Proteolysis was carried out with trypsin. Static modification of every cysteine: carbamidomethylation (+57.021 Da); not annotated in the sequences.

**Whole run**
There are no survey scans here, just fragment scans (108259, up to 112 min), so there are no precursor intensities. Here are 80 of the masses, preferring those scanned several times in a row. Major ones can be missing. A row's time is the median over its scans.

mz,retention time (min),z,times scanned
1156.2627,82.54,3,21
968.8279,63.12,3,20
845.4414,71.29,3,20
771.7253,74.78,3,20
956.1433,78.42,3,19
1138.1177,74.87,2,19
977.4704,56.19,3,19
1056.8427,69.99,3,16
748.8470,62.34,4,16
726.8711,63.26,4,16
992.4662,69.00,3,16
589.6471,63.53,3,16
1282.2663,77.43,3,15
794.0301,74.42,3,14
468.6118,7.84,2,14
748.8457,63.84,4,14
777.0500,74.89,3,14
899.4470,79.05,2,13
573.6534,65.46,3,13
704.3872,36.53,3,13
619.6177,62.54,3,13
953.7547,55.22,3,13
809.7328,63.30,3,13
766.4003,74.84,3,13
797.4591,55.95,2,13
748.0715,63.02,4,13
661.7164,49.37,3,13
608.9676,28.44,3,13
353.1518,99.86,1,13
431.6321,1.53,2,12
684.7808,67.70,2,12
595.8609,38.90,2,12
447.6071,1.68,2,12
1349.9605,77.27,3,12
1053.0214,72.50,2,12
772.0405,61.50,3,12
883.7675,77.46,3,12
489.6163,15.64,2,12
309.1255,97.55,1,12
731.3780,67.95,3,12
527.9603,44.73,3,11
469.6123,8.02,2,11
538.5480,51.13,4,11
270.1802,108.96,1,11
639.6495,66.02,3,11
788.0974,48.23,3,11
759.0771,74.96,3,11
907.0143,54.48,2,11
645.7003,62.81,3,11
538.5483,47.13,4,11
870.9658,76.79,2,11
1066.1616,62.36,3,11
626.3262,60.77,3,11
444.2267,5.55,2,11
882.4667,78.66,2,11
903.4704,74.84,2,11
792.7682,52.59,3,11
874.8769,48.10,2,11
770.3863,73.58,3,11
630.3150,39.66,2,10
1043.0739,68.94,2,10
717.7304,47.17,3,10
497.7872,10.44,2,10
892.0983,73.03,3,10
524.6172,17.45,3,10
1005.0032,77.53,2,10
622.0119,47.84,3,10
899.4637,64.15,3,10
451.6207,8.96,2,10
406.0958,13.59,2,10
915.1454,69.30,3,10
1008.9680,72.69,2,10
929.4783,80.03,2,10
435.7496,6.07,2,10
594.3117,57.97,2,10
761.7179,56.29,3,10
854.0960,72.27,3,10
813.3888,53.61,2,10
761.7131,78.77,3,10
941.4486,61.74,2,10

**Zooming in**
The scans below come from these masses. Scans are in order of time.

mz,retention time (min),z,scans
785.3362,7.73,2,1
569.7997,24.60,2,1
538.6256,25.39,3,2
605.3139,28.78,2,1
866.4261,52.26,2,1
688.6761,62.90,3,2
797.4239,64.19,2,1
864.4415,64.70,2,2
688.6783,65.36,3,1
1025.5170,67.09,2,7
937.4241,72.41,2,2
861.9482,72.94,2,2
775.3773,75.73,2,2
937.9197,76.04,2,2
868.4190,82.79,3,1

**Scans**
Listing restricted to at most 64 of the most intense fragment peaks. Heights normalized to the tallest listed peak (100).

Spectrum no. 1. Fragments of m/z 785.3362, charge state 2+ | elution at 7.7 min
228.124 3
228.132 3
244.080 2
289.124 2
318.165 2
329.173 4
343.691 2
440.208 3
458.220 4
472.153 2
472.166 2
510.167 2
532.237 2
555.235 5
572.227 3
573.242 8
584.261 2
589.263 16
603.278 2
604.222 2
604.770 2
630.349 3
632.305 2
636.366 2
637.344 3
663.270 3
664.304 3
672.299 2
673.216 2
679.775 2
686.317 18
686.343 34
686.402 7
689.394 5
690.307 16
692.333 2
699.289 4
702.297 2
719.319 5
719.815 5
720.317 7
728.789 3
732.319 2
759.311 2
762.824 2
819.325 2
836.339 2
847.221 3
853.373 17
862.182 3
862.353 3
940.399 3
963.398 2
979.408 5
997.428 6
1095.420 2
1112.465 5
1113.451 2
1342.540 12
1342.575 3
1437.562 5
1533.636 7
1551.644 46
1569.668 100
Peptide candidates:
1) INTEDGSYTGRENN (99%)
Fragment ions: 228.132 b2, 329.173 b3, 440.208 b4-H2O, 458.220 b4, 532.237 y4, 555.235 b5-H2O, 572.227 y5-NH3, 573.242 b5, 589.263 y5, 663.270 y12-NH3 2+, 672.299 y6-H2O, 690.307 y6, 699.289 b7-H2O, 719.319 b13 2+, 719.815 b13 2+ isotope, 720.317 b13 2+ 2nd isotope, 728.789 y13 2+, 836.339 y7-NH3, 853.373 y7, 862.353 b8-H2O, 940.399 y8, 963.398 b9-H2O, 979.408 y9-H2O, 997.428 y9, 1095.420 y10-NH3, 1112.465 y10, 1342.540 y12, 1569.668 p

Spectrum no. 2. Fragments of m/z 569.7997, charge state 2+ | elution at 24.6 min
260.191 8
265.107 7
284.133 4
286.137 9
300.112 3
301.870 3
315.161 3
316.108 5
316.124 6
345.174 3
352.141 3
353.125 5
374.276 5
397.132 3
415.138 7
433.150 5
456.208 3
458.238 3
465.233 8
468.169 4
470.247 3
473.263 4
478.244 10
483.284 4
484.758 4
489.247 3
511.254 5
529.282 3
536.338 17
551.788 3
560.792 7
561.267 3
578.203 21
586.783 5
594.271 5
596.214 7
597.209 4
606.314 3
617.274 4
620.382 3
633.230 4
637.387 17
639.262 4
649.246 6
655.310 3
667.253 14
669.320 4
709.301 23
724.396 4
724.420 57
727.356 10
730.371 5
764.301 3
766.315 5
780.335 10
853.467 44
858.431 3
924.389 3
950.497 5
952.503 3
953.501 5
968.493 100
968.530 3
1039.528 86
Peptide candidates:
1) VADESTYIIK (99%)
Fragment ions: 260.191 y2, 286.137 b3, 465.233 internal STYI, 484.758 y8 2+, 511.254 y9-H2O 2+, 536.338 y4, 560.792 p-H2O 2+, 637.387 y5, 724.420 y6, 766.315 b7, 853.467 y7, 950.497 y8-H2O, 968.493 y8, 1039.528 y9

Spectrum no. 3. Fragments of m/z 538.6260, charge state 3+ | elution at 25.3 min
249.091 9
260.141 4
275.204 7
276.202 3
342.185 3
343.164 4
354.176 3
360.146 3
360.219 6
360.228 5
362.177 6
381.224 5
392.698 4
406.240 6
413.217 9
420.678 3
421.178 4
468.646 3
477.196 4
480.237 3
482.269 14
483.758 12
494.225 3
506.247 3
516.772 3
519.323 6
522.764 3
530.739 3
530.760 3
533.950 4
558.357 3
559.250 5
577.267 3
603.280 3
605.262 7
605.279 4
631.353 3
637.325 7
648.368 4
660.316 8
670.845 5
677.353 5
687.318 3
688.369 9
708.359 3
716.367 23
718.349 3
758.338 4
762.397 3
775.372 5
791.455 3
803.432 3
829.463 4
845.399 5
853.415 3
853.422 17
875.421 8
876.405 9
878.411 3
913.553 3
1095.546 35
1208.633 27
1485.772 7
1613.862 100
Peptide candidates:
1) IRPDYAHIELMKK (99%)
Fragment ions: 275.204 y2, 381.224 y6 2+, 406.240 y3, 482.269 b4, 483.758 b8 2+, 519.323 y4, 631.353 y5-NH3, 648.368 y5, 688.369 a6, 716.367 b6, 853.422 b7, 1095.546 b9, 1208.633 b10, 1613.862 p

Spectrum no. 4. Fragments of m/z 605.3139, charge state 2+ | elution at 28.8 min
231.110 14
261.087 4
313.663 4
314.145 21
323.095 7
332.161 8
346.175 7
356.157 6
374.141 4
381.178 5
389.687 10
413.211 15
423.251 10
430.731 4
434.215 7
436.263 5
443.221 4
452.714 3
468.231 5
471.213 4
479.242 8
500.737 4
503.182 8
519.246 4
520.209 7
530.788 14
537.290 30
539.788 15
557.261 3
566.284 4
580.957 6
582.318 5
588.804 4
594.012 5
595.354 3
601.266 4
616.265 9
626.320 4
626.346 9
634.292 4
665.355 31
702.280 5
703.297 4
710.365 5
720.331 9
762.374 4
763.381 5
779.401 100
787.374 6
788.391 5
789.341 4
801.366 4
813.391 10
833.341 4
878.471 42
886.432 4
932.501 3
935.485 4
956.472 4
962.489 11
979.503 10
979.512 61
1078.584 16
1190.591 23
Peptide candidates:
1) MVTVNQNYLK (98%)
Fragment ions: 332.161 b3, 423.251 y3, 443.221 internal TVNQ, 520.209 internal NQNY, 530.788 y9-H2O 2+, 537.290 y4, 539.788 y9 2+, 665.355 y5, 762.374 y6-NH3, 779.401 y6, 787.374 b7, 878.471 y7, 962.489 y8-NH3, 979.512 y8, 1078.584 y9

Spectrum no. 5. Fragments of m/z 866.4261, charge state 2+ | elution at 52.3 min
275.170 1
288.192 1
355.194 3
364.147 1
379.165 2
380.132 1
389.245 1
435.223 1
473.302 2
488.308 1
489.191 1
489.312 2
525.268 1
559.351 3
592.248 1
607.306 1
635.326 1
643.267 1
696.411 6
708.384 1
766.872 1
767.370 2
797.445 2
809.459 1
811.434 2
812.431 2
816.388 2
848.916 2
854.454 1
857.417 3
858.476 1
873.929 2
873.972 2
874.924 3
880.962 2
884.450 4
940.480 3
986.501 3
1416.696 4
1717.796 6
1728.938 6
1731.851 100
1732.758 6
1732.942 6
Peptide candidates:
1) TVDFDTLEDHAVTIR (90%)
Fragment ions: 389.245 y3, 488.308 y4, 559.351 y5, 635.326 y11 2+, 696.411 y6, 811.434 y7, 857.417 p-H2O 2+, 940.480 y8, 1416.696 y12

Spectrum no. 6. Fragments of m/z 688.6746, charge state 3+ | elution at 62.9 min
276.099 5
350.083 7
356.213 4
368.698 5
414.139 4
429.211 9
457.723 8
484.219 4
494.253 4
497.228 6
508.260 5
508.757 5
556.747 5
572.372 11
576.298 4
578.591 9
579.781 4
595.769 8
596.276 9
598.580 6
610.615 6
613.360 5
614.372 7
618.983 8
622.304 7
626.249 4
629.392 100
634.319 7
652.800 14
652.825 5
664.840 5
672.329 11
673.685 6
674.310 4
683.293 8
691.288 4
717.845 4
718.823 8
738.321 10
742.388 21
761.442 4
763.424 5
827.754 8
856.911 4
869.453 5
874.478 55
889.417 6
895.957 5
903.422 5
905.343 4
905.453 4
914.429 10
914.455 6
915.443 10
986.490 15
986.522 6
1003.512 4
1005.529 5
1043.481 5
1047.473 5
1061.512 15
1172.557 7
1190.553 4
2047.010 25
Peptide candidates:
1) KEIELEDGFENMGAQIIK (50%)
2) KEIELEDGFENMGAQLIK (50%)
Fragment ions for the leading candidate: 356.213 internal IEL, 429.211 b7 2+, 457.723 b8 2+, 572.372 y5, 595.769 b10 2+, 596.276 b10 2+ isotope, 613.360 b5, 629.392 y6, 652.800 b11 2+, 652.825 y12-H2O 2+, 738.321 b13-NH3 2+, 742.388 b6, 874.478 y8, 914.455 b8, 986.490 y9-NH3, 1003.512 y9, 1043.481 b9-H2O, 1061.512 b9, 1172.557 b10-H2O, 1190.553 b10

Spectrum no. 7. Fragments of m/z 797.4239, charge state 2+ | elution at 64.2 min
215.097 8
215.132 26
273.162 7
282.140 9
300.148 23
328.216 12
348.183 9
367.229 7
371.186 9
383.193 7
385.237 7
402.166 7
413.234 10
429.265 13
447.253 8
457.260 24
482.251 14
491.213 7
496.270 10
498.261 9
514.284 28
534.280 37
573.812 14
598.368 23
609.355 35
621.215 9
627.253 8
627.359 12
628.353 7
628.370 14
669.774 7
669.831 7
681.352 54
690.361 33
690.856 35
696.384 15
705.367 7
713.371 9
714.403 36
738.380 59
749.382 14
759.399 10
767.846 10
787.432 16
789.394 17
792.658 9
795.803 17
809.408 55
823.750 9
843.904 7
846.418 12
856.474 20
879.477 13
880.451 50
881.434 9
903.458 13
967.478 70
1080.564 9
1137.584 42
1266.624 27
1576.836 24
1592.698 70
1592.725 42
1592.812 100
Peptide candidates:
1) TILEGLSAAGFSVSGGK (99%)
Fragment ions: 328.216 b3, 348.183 y4, 413.234 internal ILEG, 429.265 a4, 447.253 y5, 457.260 b4, 496.270 b5-H2O, 514.284 b5, 534.280 y6, 609.355 b6-H2O, 627.359 b6, 681.352 y7, 690.361 y15 2+, 690.856 y15 2+ isotope, 696.384 b7-H2O, 714.403 b7, 738.380 y8, 809.408 y9, 856.474 b9, 880.451 y10, 967.478 y11, 1080.564 y12, 1137.584 y13, 1266.624 y14

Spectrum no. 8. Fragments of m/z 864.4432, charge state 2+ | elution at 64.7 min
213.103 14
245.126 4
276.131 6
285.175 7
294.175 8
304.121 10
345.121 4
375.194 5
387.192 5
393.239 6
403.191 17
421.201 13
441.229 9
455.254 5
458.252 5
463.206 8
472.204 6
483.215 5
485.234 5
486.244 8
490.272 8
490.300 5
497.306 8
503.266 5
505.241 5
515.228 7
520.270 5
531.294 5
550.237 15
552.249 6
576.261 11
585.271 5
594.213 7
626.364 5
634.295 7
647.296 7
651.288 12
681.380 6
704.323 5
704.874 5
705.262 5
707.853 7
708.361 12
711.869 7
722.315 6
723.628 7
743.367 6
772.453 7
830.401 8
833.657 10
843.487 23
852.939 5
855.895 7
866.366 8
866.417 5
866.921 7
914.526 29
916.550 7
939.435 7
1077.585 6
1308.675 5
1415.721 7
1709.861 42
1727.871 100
Peptide candidates:
1) YGTVETYAAIVAAEAAK (90%)
Fragment ions: 304.121 b3-H2O, 403.191 b4-H2O, 421.201 b4, 550.237 b5, 651.288 b6, 772.453 y8, 843.487 y9, 914.526 y10, 1077.585 y11, 1727.871 p

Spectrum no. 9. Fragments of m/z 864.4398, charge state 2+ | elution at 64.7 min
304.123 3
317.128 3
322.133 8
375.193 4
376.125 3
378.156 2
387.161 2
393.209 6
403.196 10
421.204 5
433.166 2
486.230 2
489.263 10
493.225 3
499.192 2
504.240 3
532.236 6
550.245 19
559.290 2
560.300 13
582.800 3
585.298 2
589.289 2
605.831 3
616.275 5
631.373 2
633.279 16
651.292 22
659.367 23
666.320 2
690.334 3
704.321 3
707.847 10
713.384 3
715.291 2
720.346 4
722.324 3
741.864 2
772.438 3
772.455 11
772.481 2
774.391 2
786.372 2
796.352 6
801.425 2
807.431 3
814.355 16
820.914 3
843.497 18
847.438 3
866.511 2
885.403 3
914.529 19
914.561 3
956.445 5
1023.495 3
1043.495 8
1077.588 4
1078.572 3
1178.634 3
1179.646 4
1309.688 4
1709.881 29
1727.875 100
The same precursor as scan 8 and at about the same time. Recurring here: scan 8's b4, b5, b6, y8, y9, y10 and y11.
Peptide candidates:
1) YGTVETYAAIVAAEAAK (99%)
Fragment ions: 304.123 b3-H2O, 322.133 b3, 393.209 a4, 403.196 b4-H2O, 421.204 b4, 489.263 y5, 493.225 internal VETY, 532.236 b5-H2O, 550.245 b5, 560.300 y6, 633.279 b6-H2O, 651.292 b6, 659.367 y7, 772.455 y8, 774.391 y16-NH3 2+, 796.352 b7-H2O, 814.355 b7, 843.497 y9, 885.403 b8, 914.529 y10, 956.445 b9, 1077.588 y11, 1178.634 y12, 1727.875 p

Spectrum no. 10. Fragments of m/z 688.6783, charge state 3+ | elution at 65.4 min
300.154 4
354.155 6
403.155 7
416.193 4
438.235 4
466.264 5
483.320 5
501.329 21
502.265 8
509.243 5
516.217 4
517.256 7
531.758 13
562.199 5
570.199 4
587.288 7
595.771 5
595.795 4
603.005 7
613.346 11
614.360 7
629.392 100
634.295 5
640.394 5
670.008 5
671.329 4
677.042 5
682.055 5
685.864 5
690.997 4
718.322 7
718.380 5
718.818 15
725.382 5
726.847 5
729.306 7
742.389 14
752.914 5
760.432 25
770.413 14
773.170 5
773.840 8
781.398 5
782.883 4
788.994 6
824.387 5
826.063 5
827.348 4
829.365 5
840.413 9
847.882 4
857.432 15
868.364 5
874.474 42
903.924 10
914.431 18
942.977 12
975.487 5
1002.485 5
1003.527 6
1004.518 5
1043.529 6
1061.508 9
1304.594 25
Peptide candidates:
1) KEIELEDGFENMGAQIIK (50%)
2) KEIELEDGFENMGAQLIK (50%)
Fragment ions for the leading candidate: 501.329 y4, 502.265 y9 2+, 595.771 b10 2+, 595.795 y11-NH3 2+, 613.346 b5, 629.392 y6, 718.322 b12 2+, 725.382 b6-NH3, 742.389 b6, 760.432 y7, 773.840 b14-NH3 2+, 782.883 y14 2+, 840.413 b7-NH3, 857.432 b7, 874.474 y8, 914.431 b8, 1003.527 y9, 1061.508 b9, 1304.594 b11

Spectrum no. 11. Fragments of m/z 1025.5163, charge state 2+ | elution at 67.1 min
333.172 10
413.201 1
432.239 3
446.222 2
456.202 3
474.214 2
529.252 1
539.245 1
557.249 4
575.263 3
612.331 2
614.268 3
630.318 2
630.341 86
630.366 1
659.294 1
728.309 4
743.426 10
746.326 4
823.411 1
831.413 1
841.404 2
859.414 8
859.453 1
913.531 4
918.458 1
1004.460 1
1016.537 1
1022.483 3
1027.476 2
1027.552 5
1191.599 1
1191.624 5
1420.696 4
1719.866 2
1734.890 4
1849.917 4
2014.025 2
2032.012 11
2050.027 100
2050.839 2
Peptide candidates:
1) SIDGTTGNIYDGLIPTVDAK (99%)
Fragment ions: 333.172 y3, 413.201 internal PTVD, 432.239 y4, 446.222 a5, 456.202 b5-H2O, 474.214 b5, 557.249 b6-H2O, 575.263 b6, 612.331 y6-H2O, 614.268 b7-H2O, 630.341 y6, 728.309 b8-H2O, 743.426 y7, 746.326 b8, 831.413 a9, 841.404 b9-H2O, 859.414 b9, 913.531 y9, 1004.460 b10-H2O, 1022.483 b10, 1191.624 y11, 1420.696 b14, 1734.890 y17, 1849.917 y18, 2050.027 p

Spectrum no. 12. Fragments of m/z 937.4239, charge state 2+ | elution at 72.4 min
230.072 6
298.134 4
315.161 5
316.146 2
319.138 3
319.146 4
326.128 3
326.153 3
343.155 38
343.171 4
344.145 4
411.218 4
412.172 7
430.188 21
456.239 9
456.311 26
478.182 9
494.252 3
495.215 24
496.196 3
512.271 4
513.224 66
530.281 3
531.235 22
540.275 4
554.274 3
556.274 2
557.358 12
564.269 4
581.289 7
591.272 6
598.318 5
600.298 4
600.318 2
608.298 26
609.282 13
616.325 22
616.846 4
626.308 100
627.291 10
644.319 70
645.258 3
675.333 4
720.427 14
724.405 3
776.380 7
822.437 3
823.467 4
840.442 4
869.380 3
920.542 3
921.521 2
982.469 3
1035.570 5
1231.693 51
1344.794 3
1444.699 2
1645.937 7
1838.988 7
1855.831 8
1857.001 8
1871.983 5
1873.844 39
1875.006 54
Peptide candidates:
1) FGNAGNTMVIEEFMTGR (60%)
Fragment ions: 319.138 b3, 645.258 b7-NH3, 869.380 y7, 982.469 y8

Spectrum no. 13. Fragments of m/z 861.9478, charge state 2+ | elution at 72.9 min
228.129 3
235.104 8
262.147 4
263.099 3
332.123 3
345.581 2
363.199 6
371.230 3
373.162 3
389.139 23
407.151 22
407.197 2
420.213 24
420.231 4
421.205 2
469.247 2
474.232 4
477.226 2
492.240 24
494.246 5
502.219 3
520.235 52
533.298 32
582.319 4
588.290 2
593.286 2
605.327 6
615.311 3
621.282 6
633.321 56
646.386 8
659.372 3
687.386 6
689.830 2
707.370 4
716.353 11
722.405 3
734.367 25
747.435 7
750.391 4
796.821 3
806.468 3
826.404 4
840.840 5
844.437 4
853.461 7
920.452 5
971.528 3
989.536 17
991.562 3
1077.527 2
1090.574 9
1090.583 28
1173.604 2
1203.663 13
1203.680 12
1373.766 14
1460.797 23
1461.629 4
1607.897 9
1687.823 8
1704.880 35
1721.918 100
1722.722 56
Peptide candidates:
1) DFSGILTQGGTILGTSR (99%)
Fragment ions: 235.104 a2, 262.147 y2, 263.099 b2, 332.123 b3-H2O, 363.199 y3, 389.139 b4-H2O, 407.151 b4, 420.213 y4, 492.240 a5, 502.219 b5-H2O, 520.235 b5, 533.298 y5, 605.327 a6, 615.311 b6-H2O, 633.321 b6, 646.386 y6, 687.386 y14 2+, 716.353 b7-H2O, 722.405 y15-NH3 2+, 734.367 b7, 747.435 y7, 844.437 y9-NH3, 971.528 y10-H2O, 989.536 y10, 1077.527 b11, 1090.583 y11, 1203.663 y12, 1373.766 y14, 1460.797 y15, 1607.897 y16

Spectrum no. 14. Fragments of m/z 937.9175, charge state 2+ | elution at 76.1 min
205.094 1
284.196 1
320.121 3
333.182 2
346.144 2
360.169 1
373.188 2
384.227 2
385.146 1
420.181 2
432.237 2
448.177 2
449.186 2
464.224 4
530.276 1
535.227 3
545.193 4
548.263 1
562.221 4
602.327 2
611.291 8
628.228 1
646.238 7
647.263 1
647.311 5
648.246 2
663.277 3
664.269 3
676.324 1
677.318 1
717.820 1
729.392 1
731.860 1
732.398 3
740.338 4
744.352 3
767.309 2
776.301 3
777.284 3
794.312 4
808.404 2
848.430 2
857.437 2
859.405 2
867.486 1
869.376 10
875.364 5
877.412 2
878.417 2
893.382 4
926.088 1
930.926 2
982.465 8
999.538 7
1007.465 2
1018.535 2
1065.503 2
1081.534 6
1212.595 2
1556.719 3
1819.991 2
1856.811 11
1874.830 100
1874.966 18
Peptide candidates:
1) FGN(deam)AGNTMVIEEFMTGR (98%)
Fragment ions: 205.094 b2, 320.121 b3, 333.182 y3, 448.177 b5, 464.224 y4, 545.193 b6-NH3, 562.221 b6, 611.291 y5, 646.238 b7-NH3, 663.277 b7, 740.338 y6, 776.301 b8-H2O, 777.284 b8-NH3, 794.312 b8, 869.376 y7, 875.364 b9-H2O, 893.382 b9, 982.465 y8, 1081.534 y9, 1212.595 y10, 1874.830 p

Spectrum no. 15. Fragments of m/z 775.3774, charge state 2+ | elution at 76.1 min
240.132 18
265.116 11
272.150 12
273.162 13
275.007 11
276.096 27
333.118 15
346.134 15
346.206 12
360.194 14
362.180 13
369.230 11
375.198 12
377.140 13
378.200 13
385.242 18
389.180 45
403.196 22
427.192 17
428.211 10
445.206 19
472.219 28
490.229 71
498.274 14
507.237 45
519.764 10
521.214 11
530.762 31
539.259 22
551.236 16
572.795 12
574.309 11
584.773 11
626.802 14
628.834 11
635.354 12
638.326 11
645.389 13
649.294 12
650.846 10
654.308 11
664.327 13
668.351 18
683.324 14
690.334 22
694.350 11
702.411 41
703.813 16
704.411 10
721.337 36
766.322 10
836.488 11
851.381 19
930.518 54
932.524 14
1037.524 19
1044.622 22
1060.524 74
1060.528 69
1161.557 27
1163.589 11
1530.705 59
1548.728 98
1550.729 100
Peptide candidates:
1) SMGLTPLEGLMMGGR (85%)
Fragment ions: 276.096 b3, 389.180 b4, 403.196 internal MGLT, 472.219 b5-H2O, 490.229 b5, 530.762 y10 2+, 551.236 y5, 628.834 y12-H2O 2+, 664.327 y6, 721.337 y7, 1060.528 y10, 1161.557 y11

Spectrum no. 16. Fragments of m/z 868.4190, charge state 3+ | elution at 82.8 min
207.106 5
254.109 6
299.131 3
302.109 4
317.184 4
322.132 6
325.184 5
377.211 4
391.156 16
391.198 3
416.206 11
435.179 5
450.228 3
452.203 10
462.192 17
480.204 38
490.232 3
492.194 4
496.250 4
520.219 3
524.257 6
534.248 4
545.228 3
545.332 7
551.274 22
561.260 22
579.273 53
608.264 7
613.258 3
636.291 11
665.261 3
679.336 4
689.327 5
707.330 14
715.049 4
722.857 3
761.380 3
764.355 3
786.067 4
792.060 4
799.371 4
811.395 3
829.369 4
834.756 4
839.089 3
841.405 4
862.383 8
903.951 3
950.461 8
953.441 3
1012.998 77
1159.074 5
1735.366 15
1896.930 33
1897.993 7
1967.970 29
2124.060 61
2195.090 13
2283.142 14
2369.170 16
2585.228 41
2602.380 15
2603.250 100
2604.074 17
Peptide candidates:
1) AYSSAVGAGAFVSEIFGEEADELRK (90%)
Fragment ions: 391.156 b4-H2O, 462.192 b5-H2O, 480.204 b5, 545.332 y4, 561.260 b6-H2O, 579.273 b6, 636.291 b7, 679.336 a8, 689.327 b8-H2O, 707.330 b8, 761.380 y22 3+, 764.355 b9, 811.395 y14 2+, 1012.998 y19 2+, 1896.930 y17, 1967.970 y18, 2124.060 y20, 2195.090 y21, 2369.170 y23, 2603.250 p

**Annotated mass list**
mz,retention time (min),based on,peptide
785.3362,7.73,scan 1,INTEDGSYTGRENN
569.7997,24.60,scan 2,VADESTYIIK
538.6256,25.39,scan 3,IRPDYAHIELMKK
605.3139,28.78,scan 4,MVTVNQNYLK
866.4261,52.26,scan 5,TVDFDTLEDHAVTIR
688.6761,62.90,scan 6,KEIELEDGFENMGAQIIK (I or L uncertain)
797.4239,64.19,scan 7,TILEGLSAAGFSVSGGK
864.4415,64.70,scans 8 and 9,YGTVETYAAIVAAEAAK
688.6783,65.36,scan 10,KEIELEDGFENMGAQIIK (I or L uncertain)
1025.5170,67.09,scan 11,SIDGTTGNIYDGLIPTVDAK
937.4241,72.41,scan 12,FGNAGNTMVIEEFMTGR (uncertain)
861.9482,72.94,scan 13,DFSGILTQGGTILGTSR
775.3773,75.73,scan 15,SMGLTPLEGLMMGGR
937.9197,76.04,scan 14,FGN(deam)AGNTMVIEEFMTGR
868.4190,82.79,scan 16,AYSSAVGAGAFVSEIFGEEADELRK